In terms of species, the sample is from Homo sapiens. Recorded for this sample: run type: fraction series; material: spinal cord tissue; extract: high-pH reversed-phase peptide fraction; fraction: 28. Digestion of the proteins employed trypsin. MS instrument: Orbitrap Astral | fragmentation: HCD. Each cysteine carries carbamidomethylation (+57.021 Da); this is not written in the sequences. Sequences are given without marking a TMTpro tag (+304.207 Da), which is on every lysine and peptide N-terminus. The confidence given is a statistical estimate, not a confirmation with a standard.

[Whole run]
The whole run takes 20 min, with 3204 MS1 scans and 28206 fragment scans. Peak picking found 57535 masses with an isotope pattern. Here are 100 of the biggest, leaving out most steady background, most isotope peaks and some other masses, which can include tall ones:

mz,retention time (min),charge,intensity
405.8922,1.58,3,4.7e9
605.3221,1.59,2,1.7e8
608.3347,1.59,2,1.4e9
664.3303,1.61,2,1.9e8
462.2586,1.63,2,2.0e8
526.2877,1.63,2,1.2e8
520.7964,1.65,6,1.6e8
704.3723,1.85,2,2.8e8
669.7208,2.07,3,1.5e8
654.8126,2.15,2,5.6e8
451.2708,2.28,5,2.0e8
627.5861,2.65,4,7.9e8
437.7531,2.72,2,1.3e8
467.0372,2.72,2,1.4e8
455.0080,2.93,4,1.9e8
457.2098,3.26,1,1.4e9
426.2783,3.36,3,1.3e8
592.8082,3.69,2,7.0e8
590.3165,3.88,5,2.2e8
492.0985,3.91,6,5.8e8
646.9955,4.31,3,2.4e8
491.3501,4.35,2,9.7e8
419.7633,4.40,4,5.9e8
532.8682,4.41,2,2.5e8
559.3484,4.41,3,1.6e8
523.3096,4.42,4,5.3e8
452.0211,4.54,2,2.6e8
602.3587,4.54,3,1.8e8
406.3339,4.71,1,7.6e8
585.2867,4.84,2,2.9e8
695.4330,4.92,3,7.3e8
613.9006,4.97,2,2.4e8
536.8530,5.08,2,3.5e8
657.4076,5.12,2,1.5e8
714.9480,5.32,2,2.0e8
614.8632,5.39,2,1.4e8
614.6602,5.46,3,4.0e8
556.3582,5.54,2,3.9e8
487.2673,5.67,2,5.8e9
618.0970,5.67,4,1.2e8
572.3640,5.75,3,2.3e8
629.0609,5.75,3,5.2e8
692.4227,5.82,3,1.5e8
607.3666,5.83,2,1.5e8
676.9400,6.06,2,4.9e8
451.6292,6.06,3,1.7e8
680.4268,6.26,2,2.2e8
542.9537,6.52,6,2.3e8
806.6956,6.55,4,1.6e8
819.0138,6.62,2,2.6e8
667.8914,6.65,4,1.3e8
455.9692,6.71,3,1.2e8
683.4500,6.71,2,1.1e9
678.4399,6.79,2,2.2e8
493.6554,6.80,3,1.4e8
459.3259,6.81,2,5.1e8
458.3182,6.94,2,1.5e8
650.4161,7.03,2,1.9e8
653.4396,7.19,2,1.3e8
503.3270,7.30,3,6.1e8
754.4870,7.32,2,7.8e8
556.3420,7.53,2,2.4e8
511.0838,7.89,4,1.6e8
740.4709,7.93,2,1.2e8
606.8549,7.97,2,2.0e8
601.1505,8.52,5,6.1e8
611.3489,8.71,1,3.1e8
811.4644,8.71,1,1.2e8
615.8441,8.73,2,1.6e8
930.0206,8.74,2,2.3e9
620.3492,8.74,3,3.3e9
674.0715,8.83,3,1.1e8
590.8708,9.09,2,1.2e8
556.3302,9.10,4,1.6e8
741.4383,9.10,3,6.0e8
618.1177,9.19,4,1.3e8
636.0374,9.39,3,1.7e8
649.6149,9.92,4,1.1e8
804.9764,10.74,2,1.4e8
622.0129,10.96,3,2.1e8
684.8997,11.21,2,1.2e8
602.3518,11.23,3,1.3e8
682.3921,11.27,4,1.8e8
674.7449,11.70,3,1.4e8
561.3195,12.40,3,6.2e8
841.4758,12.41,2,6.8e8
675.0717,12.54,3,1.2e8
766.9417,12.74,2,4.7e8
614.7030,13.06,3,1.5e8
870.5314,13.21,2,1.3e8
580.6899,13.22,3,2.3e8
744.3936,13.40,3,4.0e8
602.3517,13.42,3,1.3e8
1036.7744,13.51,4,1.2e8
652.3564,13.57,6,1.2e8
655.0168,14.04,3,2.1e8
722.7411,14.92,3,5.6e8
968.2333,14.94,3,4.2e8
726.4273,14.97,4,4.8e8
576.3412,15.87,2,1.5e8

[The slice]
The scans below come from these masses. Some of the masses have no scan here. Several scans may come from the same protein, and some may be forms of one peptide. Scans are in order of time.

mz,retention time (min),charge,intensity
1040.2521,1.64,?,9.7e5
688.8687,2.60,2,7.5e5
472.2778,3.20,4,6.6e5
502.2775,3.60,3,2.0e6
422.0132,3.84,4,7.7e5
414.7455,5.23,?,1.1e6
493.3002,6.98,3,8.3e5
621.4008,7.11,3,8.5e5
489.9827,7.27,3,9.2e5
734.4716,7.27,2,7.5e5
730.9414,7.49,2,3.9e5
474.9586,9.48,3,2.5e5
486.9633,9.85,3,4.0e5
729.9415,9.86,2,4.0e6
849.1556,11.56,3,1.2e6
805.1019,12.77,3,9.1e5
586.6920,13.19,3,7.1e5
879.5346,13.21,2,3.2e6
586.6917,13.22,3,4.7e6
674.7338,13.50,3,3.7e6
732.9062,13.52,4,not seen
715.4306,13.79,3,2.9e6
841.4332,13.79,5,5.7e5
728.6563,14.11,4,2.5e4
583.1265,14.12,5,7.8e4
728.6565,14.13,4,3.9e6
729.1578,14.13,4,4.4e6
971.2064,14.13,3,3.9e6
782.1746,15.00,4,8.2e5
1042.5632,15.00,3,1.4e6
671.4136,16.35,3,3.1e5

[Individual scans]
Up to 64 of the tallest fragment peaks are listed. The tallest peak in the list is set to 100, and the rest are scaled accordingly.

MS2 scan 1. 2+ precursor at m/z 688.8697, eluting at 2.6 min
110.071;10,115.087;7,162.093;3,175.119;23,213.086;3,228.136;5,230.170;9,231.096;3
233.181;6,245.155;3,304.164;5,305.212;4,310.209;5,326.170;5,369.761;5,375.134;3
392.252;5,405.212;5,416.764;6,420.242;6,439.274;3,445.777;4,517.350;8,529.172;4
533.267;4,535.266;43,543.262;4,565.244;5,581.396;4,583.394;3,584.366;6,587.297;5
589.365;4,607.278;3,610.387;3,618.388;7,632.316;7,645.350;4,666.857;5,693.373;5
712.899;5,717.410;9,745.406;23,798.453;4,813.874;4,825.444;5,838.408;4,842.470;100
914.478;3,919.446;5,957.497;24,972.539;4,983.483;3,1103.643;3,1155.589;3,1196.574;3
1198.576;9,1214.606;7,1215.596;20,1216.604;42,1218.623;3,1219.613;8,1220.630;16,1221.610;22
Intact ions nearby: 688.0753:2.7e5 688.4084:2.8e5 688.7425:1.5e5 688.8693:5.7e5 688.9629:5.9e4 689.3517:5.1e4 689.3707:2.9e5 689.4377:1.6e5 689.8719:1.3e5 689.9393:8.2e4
Matched peaks: 175.119 y1, 213.086 int DP, 231.096 int TE, 304.164 y2, 305.212 intact tag, 310.209 int PIV, 326.170 int DPI, 392.252 a1, 405.212 y3, 420.242 b1, 533.267 y4, 535.266 b2, 632.316 b3, 717.410 a4, 745.406 b4, 825.444 y7-NH3, 842.470 y7, 957.497 y8, 972.539 b6
Hits:
1. DDPIVQTER	99%
From: Heat shock 70 kDa protein 4L (HSPA4L, O95757)

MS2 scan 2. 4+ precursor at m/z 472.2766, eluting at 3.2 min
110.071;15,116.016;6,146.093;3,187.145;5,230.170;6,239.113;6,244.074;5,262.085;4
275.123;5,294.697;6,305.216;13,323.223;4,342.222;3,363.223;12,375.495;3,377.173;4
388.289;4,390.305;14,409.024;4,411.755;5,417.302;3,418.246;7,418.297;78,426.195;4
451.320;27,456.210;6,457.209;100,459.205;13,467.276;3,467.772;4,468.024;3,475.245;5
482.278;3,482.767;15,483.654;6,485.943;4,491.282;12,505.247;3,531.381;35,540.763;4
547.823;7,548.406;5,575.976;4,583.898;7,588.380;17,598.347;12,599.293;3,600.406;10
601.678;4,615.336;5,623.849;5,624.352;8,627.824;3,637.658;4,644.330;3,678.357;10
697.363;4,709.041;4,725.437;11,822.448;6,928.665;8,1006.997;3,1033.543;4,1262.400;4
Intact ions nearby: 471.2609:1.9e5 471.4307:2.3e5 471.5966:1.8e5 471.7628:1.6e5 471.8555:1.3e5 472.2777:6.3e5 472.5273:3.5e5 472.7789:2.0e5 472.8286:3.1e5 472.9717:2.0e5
Matched peaks: 110.071 H immonium, 244.074 int CT-H2O, 262.085 int CT, 275.123 int HH, 294.697 y2++, 305.216 intact tag, 363.223 y3++, 390.305 a1, 418.297 b1, 451.320 y1, 467.772 precursor-H2O++++, 468.024 precursor-NH3++++, 482.767 y5-NH3++, 491.282 y5++, 531.381 b2, 547.823 y6++, 588.380 y2, 598.347 y7++, 678.357 y8++, 725.437 y3
Hits:
1. LICTIQQHHK	99%
From: Gem-associated protein 5 (GEMIN5, Q8TEQ6)

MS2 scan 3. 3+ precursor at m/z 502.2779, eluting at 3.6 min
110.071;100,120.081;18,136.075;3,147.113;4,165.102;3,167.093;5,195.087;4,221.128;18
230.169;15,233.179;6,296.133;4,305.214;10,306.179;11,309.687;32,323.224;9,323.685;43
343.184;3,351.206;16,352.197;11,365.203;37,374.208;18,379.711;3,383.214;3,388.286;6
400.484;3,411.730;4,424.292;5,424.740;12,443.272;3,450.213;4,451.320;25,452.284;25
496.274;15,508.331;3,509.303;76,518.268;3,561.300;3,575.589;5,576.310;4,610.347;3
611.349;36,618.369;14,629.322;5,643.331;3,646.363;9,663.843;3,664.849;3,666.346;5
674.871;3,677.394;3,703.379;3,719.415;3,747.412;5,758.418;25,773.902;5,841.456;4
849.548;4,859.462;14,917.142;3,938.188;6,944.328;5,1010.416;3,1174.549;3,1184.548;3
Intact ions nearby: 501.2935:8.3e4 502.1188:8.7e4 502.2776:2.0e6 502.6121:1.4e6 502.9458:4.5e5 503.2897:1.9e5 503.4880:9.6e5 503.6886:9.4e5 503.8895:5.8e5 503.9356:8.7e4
Matched peaks: 110.071 H immonium, 120.081 F immonium, 167.093 int GH-CO, 195.087 int GH, 296.133 int GHT, 305.214 intact tag, 306.179 y2++, 323.685 b3++, 365.203 b4-H2O++, 374.208 b4++, 379.711 y3++, 424.292 a1, 451.320 y1, 452.284 b1, 496.274 precursor-H2O+++, 509.303 b2, 518.268 y6-H2O++, 611.349 y2, 618.369 a3, 646.363 b3, 719.415 a4, 747.412 b4, 758.418 y3, 841.456 y4-H2O, 859.462 y4
Hits:
1. FGHTFCK	99%
From: Transcriptional activator protein Pur-alpha (PURA, Q00577)

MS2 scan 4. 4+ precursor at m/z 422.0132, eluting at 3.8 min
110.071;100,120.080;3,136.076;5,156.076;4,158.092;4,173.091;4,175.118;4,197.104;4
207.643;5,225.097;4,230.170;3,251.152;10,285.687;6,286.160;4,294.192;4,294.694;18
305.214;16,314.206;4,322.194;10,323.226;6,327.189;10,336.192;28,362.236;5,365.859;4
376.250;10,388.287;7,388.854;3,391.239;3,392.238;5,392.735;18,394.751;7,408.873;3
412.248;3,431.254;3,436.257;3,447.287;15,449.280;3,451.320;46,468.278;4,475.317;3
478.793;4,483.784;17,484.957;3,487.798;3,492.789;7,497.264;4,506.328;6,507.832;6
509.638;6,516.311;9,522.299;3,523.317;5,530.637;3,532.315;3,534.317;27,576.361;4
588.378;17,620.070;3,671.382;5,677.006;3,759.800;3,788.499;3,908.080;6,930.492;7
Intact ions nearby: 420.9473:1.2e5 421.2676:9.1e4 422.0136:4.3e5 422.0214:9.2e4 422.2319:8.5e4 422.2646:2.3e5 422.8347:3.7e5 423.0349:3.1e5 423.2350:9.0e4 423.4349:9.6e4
Matched peaks: 110.071 H immonium, 197.104 int SH-CO, 225.097 int SH, 251.152 int HL, 294.694 y2++, 305.214 intact tag, 314.206 int LLS, 327.189 b4-H2O++, 336.192 b4++, 376.250 b1, 392.735 b5++, 394.751 y4++, 412.248 b9+++, 447.287 b2, 449.280 b6++, 451.320 y1, 483.784 b7-H2O++, 492.789 b7++, 506.328 a3, 507.832 y6++, 516.311 b3-H2O, 534.317 b3, 576.361 y7++, 588.378 y2, 671.382 b4, 788.499 y4
Hits:
1. AASHLLSIHK	99%
From: Gem-associated protein 5 (GEMIN5, Q8TEQ6)

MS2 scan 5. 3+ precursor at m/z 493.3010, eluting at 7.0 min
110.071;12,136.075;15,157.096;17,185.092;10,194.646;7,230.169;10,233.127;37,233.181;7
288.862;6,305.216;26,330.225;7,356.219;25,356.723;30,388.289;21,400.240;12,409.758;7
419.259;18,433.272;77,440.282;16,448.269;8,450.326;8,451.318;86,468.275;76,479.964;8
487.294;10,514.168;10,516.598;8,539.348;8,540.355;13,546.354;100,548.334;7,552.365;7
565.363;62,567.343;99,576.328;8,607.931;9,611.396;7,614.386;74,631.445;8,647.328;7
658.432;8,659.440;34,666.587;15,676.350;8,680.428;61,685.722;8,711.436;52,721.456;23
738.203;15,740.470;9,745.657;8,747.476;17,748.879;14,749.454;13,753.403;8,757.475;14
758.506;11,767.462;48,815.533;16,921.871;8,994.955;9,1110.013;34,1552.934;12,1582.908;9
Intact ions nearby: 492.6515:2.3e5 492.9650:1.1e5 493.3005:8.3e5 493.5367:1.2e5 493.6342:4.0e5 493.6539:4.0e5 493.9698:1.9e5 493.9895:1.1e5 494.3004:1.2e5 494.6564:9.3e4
Matched peaks: 136.075 Y immonium, 157.096 int SP-CO, 185.092 int SP, 305.216 intact tag, 356.219 y3++, 440.282 a1, 451.318 y1, 468.275 b1, 487.294 precursor-H2O+++, 539.348 a2, 567.343 b2, 614.386 y2, 680.428 b3, 711.436 y3, 749.454 b4-H2O, 767.462 b4
Hits:
1. YVLSPYK	98%
From: Complement C5 (C5, P01031)

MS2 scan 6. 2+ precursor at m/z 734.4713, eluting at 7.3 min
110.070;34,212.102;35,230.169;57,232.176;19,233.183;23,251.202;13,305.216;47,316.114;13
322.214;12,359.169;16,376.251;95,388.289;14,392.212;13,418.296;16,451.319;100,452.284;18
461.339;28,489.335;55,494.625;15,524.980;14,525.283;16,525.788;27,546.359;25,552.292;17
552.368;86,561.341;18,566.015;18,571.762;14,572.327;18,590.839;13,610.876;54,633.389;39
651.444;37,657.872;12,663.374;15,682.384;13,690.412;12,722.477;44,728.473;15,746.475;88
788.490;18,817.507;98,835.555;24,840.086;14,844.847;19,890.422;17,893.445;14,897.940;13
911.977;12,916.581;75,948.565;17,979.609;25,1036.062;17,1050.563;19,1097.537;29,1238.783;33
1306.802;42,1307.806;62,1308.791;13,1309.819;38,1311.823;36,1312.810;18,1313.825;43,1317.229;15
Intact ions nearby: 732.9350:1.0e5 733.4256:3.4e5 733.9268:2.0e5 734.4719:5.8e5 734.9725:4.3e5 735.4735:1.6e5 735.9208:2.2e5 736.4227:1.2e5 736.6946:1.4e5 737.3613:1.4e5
Matched peaks: 305.216 intact tag, 376.251 b1, 451.319 y1, 461.339 a2, 489.335 b2, 546.359 b3, 552.368 y2, 633.389 b4, 651.444 y3, 722.477 y4, 728.473 b5-H2O, 746.475 b5, 817.507 b6, 835.555 y5, 916.581 b7, 979.609 y7
Hits:
1. ALGSLAVTK	99%
From: Transgelin (TAGLN, Q01995)

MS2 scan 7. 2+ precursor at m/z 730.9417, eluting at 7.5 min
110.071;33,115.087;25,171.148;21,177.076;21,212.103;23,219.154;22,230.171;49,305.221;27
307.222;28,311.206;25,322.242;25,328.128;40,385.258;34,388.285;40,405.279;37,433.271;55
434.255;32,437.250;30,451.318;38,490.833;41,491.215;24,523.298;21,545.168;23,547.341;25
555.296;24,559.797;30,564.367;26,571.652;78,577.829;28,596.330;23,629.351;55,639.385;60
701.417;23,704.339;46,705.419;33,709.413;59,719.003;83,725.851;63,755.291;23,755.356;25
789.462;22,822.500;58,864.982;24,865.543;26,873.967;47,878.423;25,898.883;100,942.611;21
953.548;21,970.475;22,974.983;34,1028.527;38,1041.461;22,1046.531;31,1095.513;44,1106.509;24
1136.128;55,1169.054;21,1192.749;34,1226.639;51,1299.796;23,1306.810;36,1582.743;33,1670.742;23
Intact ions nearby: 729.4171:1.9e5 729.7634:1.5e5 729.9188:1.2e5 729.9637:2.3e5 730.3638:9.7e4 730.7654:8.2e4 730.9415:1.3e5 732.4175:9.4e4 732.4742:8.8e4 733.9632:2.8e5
Matched peaks: 405.279 a1, 433.271 b1, 451.318 y1, 596.330 b2, 639.385 y3, 709.413 b3, 822.500 b4, 865.543 y5, 953.548 b5
Hits:
1. QYLIMGK	98%
From: Complement C5 (C5, P01031)

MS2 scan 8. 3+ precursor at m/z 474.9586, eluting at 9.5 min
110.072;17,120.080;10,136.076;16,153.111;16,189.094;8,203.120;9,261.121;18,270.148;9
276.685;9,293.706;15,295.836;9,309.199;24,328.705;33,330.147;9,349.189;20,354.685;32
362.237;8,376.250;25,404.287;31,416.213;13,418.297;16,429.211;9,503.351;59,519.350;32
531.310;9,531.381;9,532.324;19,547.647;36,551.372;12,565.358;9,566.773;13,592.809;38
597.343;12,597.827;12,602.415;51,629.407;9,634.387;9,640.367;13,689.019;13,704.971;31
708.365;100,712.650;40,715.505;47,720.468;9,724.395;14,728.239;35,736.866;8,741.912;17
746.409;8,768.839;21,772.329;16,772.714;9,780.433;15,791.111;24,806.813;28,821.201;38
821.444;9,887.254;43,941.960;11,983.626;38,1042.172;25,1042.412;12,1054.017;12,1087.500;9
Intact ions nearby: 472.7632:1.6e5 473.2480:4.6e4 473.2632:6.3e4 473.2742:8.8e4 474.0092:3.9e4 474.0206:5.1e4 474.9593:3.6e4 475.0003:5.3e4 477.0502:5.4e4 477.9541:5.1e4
Matched peaks: 136.076 Y immonium, 349.189 y3, 354.685 y6++, 404.287 b1, 503.351 b2, 602.415 b3, 708.365 y6, 715.505 b4, 821.444 y7
Hits:
1. VVVIPYVSSR	98%
From: Acetoacetyl-CoA synthetase (AACS, Q86V21)

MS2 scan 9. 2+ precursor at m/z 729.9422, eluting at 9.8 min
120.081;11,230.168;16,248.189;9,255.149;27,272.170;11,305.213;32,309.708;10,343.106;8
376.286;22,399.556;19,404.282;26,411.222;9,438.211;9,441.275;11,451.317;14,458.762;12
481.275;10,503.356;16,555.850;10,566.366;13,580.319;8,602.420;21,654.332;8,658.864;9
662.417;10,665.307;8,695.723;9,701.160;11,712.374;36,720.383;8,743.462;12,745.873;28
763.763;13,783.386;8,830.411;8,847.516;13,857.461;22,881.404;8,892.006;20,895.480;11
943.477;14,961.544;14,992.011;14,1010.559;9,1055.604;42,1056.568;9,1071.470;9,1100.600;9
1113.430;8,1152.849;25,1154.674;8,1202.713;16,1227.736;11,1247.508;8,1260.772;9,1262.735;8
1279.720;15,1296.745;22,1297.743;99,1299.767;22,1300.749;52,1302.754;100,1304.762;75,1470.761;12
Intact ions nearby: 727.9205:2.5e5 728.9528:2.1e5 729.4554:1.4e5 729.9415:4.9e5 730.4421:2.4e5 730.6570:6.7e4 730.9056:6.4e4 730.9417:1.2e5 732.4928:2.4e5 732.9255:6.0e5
Matched peaks: 255.149 y2-NH3, 272.170 y2, 305.213 intact tag, 376.286 a1, 404.282 b1, 503.356 b2, 602.420 b3, 847.516 b5, 857.461 y7, 961.544 b6, 1055.604 y9
Hits:
1. VVVMNNILPR	99%
From: Phosphatidylinositol 4-phosphate 5-kinase type-1 gamma (PIP5K1C, O60331)

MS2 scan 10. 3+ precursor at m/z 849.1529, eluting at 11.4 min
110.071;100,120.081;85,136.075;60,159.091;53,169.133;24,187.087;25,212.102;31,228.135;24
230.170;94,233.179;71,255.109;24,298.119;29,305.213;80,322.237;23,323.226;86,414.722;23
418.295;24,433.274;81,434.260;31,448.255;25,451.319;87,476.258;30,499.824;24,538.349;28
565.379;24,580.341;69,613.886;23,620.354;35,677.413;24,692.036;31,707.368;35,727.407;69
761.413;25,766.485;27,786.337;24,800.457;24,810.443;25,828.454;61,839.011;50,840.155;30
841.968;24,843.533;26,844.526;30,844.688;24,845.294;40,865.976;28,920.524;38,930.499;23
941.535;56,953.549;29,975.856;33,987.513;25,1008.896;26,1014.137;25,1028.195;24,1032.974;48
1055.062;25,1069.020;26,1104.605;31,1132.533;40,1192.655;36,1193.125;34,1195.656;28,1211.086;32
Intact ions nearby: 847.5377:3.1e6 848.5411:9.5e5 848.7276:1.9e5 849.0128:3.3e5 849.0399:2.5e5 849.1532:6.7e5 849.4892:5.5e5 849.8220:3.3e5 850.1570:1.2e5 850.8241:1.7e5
Matched peaks: 120.081 F immonium, 136.075 Y immonium, 305.213 intact tag, 433.274 b1, 451.319 y1, 499.824 y3++, 580.341 b2, 613.886 y5++, 727.407 b3, 800.457 a4, 810.443 b4-H2O, 828.454 b4, 941.535 b5, 1104.605 b6
Hits:
1. QFFTLYNTLDDKK	99%
From: Coiled-coil domain-containing protein 93 (CCDC93, Q567U6)

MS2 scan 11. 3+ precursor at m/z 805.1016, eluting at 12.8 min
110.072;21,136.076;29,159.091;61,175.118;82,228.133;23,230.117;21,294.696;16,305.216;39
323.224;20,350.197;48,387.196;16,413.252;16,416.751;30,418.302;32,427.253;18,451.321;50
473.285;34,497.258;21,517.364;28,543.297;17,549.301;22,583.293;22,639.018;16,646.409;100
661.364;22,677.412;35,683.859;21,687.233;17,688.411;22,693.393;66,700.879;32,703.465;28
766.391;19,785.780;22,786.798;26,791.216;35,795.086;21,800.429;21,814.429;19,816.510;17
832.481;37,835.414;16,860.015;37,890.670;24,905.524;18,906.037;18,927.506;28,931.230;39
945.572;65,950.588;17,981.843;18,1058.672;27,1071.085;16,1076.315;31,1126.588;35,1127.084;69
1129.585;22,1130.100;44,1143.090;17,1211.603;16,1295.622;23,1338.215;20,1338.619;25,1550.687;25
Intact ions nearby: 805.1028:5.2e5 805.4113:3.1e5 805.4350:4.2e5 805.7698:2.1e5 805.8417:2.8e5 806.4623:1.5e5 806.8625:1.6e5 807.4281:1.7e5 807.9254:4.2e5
Matched peaks: 159.091 W immonium, 175.118 y1, 350.197 y6++, 387.196 y3, 413.252 int WII, 418.302 b1, 517.364 b2, 543.297 y4, 583.293 y5-NH3, 646.409 b3, 832.481 b4, 945.572 b5, 1338.619 y12-NH3
Hits:
1. LVEWIIVQCGPDVGRPDR	99%
From: Transgelin (TAGLN, Q01995)

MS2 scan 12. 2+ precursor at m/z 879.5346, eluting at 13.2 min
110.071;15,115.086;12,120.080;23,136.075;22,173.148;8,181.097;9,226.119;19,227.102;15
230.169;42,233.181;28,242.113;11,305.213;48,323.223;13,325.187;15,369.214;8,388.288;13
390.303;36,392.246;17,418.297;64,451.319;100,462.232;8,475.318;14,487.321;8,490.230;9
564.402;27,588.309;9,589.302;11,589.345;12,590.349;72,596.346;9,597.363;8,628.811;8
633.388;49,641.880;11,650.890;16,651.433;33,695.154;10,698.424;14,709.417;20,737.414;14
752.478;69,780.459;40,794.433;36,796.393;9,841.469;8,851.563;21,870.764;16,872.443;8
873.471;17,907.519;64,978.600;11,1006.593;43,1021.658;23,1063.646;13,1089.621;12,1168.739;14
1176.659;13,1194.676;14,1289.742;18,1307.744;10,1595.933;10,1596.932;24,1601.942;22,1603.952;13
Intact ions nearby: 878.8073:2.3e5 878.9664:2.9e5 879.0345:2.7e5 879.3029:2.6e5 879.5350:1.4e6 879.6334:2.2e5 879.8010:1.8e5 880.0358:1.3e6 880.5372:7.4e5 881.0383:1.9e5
Matched peaks: 120.080 F immonium, 305.213 intact tag, 390.303 a1, 418.297 b1, 451.319 y1, 475.318 b2, 564.402 y2, 590.349 b3, 651.433 y3, 709.417 a4, 737.414 b4, 752.478 y4, 794.433 b5, 851.563 y5, 907.519 b6, 1006.593 b7, 1021.658 y7, 1089.621 b8-H2O, 1168.739 y8, 1176.659 b9-H2O, 1194.676 b9, 1289.742 b10-H2O, 1307.744 b10
Hits:
1. IGDFGLVTSLK	99%
From: Interferon-induced, double-stranded RNA-activated protein kinase (EIF2AK2, P19525)

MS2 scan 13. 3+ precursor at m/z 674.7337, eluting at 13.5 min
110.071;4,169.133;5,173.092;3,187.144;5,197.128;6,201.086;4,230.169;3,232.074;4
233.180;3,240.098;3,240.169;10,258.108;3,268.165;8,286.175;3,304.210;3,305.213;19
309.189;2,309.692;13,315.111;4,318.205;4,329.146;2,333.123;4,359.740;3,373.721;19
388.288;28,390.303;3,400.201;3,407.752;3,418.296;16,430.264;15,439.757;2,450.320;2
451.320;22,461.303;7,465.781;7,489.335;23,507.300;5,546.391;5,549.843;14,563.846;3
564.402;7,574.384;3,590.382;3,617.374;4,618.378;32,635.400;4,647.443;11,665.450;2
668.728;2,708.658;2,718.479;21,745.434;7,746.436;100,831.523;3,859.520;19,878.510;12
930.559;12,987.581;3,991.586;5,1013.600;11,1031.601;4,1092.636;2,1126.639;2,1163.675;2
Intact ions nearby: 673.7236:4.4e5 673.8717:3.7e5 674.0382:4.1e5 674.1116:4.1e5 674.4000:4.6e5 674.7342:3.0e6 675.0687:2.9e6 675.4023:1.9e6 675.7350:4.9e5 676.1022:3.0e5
Matched peaks: 169.133 int T[Dehydrated]L-CO, 173.092 int AT, 197.128 int T[Dehydrated]L, 201.086 int AE, 232.074 int CA, 240.098 int EQ-H2O, 258.108 int EQ, 268.165 int AT[Dehydrated]L, 286.175 int IAT, 305.213 intact tag, 315.111 int CAT[Dehydrated], 329.146 int AEQ, 359.740 y4++, 390.303 a1, 418.296 b1, 439.757 y5++, 451.320 y1, 489.335 b2, 546.391 y2-H2O, 564.402 y2, 590.382 a3, 618.378 b3, 647.443 y3, 668.728 precursor-H2O+++, 718.479 y4, 746.436 b4, 831.523 a5, 859.520 b5, 878.510 y5, 930.559 b6, 991.586 y6, 1013.600 b7-H2O, 1031.601 b7, 1092.636 y7, 1163.675 y8
Hits:
1. LAEQIATLCAT[Dehydrated]LK	85%
From: Syntaxin-binding protein 1 (STXBP1, P61764)

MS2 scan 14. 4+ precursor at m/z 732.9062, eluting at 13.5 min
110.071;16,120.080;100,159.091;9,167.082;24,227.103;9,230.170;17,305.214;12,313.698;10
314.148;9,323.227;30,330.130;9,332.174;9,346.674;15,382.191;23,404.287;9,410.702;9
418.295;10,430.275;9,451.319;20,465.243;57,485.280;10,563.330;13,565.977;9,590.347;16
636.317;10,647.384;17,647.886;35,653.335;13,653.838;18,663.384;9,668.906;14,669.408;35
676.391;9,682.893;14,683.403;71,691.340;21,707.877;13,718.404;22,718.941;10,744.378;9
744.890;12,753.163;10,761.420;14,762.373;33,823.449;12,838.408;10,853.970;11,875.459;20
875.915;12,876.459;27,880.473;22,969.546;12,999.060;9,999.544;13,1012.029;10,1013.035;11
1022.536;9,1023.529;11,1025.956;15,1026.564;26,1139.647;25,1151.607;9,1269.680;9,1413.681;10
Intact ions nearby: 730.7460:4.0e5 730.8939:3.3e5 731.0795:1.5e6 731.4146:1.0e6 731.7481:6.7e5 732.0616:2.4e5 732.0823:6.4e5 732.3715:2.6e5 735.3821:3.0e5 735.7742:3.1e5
Matched peaks: 305.214 intact tag, 430.275 y4, 485.280 y10++, 653.335 b4, 838.408 b6, 969.546 y10, 1026.564 y11, 1139.647 y12
Hits:
1. GM[Oxidation]GSGQLQNLGAAVAILGGPGTVQGVVR via the M+1 peak	60%
From: Copper chaperone for superoxide dismutase (CCS, O14618), if the peptide is right

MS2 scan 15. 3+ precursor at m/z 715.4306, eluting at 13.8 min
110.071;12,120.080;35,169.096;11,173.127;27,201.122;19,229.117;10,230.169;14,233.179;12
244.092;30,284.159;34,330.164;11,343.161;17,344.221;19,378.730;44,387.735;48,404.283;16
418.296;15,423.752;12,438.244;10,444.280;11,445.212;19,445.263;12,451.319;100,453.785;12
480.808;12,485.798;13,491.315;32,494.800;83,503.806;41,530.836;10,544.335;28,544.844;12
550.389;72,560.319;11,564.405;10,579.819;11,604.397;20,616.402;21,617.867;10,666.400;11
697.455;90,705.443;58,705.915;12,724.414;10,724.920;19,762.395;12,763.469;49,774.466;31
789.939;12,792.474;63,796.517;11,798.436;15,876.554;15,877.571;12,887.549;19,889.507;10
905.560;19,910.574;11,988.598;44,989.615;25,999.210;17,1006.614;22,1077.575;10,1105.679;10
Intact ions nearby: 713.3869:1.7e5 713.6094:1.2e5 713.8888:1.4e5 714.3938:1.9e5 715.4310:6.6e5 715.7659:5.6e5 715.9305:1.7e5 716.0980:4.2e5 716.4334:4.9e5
Matched peaks: 120.080 F immonium, 173.127 int SI-CO, 201.122 int SI, 229.117 int VE, 244.092 int EN, 330.164 int TVE, 343.161 int VEN, 404.283 b1, 451.319 y1, 491.315 b2, 550.389 y2, 604.397 b3, 697.455 y3, 705.443 b4, 774.466 b5-H2O, 792.474 b5, 796.517 y4, 877.571 a6, 887.549 b6-H2O, 905.560 b6, 910.574 y5, 988.598 b7-H2O, 1006.614 b7, 1105.679 b8
Hits:
1. VSITSITVENVFVK	99%
From: Complement C5 (C5, P01031)

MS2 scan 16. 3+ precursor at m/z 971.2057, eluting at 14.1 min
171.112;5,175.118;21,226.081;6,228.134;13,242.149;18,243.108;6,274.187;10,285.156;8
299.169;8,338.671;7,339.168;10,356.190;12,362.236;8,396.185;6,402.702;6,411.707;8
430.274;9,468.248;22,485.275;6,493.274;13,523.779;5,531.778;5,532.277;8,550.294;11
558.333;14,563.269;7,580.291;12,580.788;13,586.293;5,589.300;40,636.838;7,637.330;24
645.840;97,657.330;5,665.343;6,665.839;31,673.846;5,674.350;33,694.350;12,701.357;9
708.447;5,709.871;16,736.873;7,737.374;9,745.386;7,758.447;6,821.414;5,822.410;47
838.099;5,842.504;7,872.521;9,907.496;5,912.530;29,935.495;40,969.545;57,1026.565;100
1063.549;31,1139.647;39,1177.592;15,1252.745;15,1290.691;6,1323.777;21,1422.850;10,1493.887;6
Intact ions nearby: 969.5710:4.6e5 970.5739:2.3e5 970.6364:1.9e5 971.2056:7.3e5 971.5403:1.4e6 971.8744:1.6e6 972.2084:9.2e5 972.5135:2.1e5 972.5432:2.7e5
Matched peaks: 171.112 int LG, 175.118 y1, 228.134 int NL, 242.149 int QL, 243.108 int QN, 274.187 y2, 285.156 int NLG, 299.169 int GQL, 356.190 int LQN, 362.236 b1, 430.274 y4, 485.275 y10++, 493.274 b2, 532.277 b3-H2O, 550.294 b3, 558.333 y5, 637.330 b4, 694.350 b5, 758.447 y7, 822.410 b6, 907.496 a7, 912.530 y9, 935.495 b7, 969.545 y10, 1026.565 y11, 1063.549 b8, 1139.647 y12, 1177.592 b9, 1252.745 y13, 1290.691 b10, 1323.777 y14, 1422.850 y15, 1493.887 y16
Hits:
1. GMGSGQLQNLGAAVAILGGPGTVQGVVR	99%
From: Copper chaperone for superoxide dismutase (CCS, O14618)

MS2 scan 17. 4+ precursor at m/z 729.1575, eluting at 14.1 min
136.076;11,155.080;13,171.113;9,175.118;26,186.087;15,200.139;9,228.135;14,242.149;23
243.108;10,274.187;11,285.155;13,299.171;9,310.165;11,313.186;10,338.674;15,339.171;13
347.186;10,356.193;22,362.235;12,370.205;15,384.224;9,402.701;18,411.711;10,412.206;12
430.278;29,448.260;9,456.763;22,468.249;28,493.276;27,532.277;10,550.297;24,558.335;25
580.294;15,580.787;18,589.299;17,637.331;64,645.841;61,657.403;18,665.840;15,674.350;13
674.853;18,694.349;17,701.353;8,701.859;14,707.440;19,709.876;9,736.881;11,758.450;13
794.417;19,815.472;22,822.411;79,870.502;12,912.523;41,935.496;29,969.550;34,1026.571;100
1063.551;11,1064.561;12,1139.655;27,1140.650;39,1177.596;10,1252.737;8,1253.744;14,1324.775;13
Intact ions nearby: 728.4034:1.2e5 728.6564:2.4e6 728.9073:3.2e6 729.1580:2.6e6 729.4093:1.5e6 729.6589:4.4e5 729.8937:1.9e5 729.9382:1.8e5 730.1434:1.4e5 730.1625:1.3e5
Matched peaks: 155.080 int GP, 171.113 int LG, 175.118 y1, 186.087 int GQ, 200.139 int NL-CO, 228.135 int NL, 242.149 int QL, 243.108 int QN, 274.187 y2, 285.155 int NLG, 299.171 int GQL, 313.186 int LGAA, 356.193 int LQN, 362.235 b1, 384.224 int VQGV, 430.278 y4, 456.763 y9++, 493.276 b2, 550.297 b3, 558.335 y5, 637.331 b4, 657.403 y6, 694.349 b5, 758.450 y7, 794.417 a6, 815.472 y8, 822.411 b6, 912.523 y9, 935.496 b7, 969.550 y10, 1026.571 y11, 1063.551 b8, 1064.561 b8 isotope, 1139.655 y12, 1140.650 y12 isotope, 1177.596 b9, 1252.737 y13, 1253.744 y13 isotope
Hits:
1. GMGSGQLQNLGAAVAILGGPGTVQGVVR via the M+2 peak	99%
From: Copper chaperone for superoxide dismutase (CCS, O14618)

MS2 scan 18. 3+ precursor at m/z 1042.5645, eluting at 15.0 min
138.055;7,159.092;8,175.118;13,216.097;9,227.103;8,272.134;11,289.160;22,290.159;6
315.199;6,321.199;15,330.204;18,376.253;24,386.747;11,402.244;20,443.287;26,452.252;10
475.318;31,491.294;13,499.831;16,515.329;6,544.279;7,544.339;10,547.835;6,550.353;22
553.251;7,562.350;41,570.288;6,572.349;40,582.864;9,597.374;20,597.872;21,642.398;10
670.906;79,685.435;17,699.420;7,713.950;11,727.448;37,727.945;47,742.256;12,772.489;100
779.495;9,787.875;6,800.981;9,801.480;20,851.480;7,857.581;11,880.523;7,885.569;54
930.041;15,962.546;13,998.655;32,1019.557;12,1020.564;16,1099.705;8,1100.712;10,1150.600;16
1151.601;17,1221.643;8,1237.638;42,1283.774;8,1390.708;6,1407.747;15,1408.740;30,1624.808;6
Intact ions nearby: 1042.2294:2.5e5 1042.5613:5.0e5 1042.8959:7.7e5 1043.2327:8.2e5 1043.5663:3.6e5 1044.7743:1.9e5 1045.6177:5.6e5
Matched peaks: 175.118 y1, 216.097 int TN, 272.134 y2-NH3, 289.160 y2, 376.253 b1, 402.244 y3, 475.318 b2, 515.329 y4, 544.339 b3-H2O, 562.350 b3, 572.349 y5, 685.435 y6, 772.489 b5, 857.581 a6, 885.569 b6, 962.546 y8, 998.655 b7, 1019.557 y9, 1099.705 b8, 1100.712 b8 isotope, 1150.600 y10, 1151.601 y10 isotope, 1237.638 y11, 1283.774 b10-H2O, 1390.708 y13-NH3, 1407.747 y13
Hits:
1. AVSPLLLTTTNSSEGLSMGNYIGLINR	99%
From: Interferon-induced, double-stranded RNA-activated protein kinase (EIF2AK2, P19525)

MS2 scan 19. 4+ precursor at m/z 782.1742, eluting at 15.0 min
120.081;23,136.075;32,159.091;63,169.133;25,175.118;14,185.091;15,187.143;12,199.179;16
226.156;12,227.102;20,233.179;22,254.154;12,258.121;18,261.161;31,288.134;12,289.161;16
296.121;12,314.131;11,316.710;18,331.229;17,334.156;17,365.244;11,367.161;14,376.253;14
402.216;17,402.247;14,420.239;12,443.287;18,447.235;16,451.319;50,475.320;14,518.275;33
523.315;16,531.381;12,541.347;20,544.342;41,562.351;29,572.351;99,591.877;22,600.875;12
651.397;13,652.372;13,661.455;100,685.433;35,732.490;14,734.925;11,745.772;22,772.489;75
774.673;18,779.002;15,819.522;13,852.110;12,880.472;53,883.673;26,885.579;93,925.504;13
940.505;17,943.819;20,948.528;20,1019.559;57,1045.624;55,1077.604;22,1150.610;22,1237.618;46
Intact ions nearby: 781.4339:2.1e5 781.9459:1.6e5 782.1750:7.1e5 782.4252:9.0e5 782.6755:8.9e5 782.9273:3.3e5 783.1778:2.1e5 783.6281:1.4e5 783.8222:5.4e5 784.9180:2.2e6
The same neutral mass as scan 18, at another charge and at about the same time. Shared peaks include that scan's y1, y2, y3, y5, y6, y9, y10 and y11.
Matched peaks: 136.075 Y immonium, 175.118 y1, 289.161 y2, 376.253 b1, 402.247 y3, 475.320 b2, 544.342 b3-H2O, 562.351 b3, 572.351 y5, 685.433 y6, 772.489 b5, 885.579 b6, 1019.559 y9, 1150.610 y10, 1237.618 y11
Hits:
1. AVSPLLLTTTNSSEGLSMGNYIGLINR	99%
From: Interferon-induced, double-stranded RNA-activated protein kinase (EIF2AK2, P19525)

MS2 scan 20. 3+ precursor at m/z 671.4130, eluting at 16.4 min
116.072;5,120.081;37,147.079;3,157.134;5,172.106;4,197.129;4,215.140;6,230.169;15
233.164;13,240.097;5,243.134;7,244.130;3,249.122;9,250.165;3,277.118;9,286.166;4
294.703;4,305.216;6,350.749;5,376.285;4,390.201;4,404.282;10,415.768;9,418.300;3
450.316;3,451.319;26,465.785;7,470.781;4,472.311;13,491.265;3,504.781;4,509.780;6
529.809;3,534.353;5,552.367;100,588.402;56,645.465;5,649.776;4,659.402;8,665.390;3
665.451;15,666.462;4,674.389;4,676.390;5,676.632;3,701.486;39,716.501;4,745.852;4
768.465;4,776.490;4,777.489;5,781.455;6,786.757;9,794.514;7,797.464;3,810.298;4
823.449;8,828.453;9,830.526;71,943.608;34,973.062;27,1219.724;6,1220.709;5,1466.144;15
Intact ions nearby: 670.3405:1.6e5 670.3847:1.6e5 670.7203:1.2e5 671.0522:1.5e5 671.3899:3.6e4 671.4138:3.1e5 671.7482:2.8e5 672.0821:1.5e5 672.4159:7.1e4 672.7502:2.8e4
Matched peaks: 120.081 F immonium, 197.129 int IT-H2O, 215.140 int IT, 243.134 int LE, 249.122 int FE-CO, 277.118 int FE, 305.216 intact tag, 376.285 a1, 390.201 int ELF, 404.282 b1, 451.319 y1, 534.353 y2-H2O, 552.367 y2, 588.402 b3, 665.451 y3, 701.486 b4, 830.526 b5, 943.608 b6, 1219.724 b8
Hits:
1. VLALELFEQITK	99%
From: Interferon-induced, double-stranded RNA-activated protein kinase (EIF2AK2, P19525)

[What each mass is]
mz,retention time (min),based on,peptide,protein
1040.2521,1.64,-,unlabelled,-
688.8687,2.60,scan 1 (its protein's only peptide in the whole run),DDPIVQTER,HSPA4L (rests on one peptide)
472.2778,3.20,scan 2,LICTIQQHHK,GEMIN5
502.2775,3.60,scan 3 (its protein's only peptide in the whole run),FGHTFCK,PURA (rests on one peptide)
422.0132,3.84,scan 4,AASHLLSIHK,GEMIN5
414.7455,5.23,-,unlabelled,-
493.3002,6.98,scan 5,YVLSPYK,C5
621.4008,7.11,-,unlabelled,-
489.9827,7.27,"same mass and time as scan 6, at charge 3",ALGSLAVTK,TAGLN
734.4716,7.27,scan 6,ALGSLAVTK,TAGLN
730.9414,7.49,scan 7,QYLIMGK,C5
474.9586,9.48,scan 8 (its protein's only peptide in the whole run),VVVIPYVSSR,AACS (rests on one peptide)
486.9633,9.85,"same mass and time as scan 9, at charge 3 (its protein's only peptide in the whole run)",VVVMNNILPR,PIP5K1C (rests on one peptide)
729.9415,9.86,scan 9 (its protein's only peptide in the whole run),VVVMNNILPR,PIP5K1C (rests on one peptide)
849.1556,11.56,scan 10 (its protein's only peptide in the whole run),QFFTLYNTLDDKK,CCDC93 (rests on one peptide)
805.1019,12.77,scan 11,LVEWIIVQCGPDVGRPDR,TAGLN
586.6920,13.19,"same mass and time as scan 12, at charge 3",IGDFGLVTSLK,EIF2AK2
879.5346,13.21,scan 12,IGDFGLVTSLK,EIF2AK2
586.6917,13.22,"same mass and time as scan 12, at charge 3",IGDFGLVTSLK,EIF2AK2
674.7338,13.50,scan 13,LAEQIATLCAT[Dehydrated]LK,STXBP1
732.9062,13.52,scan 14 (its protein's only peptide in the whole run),GM[Oxidation]GSGQLQNLGAAVAILGGPGTVQGVVR via the M+1 peak (uncertain),"CCS, if the peptide is right (rests on one peptide)"
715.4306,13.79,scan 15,VSITSITVENVFVK,C5
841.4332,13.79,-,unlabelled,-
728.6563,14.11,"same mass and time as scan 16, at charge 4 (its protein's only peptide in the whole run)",GMGSGQLQNLGAAVAILGGPGTVQGVVR,CCS (rests on one peptide)
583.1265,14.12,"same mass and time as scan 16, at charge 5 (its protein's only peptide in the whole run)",GMGSGQLQNLGAAVAILGGPGTVQGVVR,CCS (rests on one peptide)
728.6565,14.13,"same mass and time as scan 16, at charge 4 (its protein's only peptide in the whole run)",GMGSGQLQNLGAAVAILGGPGTVQGVVR,CCS (rests on one peptide)
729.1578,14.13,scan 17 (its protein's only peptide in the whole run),GMGSGQLQNLGAAVAILGGPGTVQGVVR via the M+2 peak,CCS (rests on one peptide)
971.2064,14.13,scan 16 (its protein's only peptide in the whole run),GMGSGQLQNLGAAVAILGGPGTVQGVVR,CCS (rests on one peptide)
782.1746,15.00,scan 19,AVSPLLLTTTNSSEGLSMGNYIGLINR,EIF2AK2
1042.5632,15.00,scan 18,AVSPLLLTTTNSSEGLSMGNYIGLINR,EIF2AK2
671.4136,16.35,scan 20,VLALELFEQITK,EIF2AK2

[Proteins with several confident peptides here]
- Scans 2 and 4: 2 peptides of Gem-associated protein 5 (GEMIN5, Q8TEQ6). These scans cover residues 570-579 and 981-990 of its 1508 residues.
- Scans 5, 7 and 15: 3 peptides of Complement C5 (C5, P01031). These scans cover residues 347-353, 1563-1576 and 1616-1622 of its 1676 residues.
- Scans 6 and 11: 2 peptides of Transgelin (TAGLN, Q01995). These scans cover residues 30-47 and 132-140 of its 201 residues.
- Scans 12, 18, 19 and 20: 3 peptides of Interferon-induced, double-stranded RNA-activated protein kinase (EIF2AK2, P19525). These scans cover residues 81-107, 389-400 and 430-440 of its 551 residues.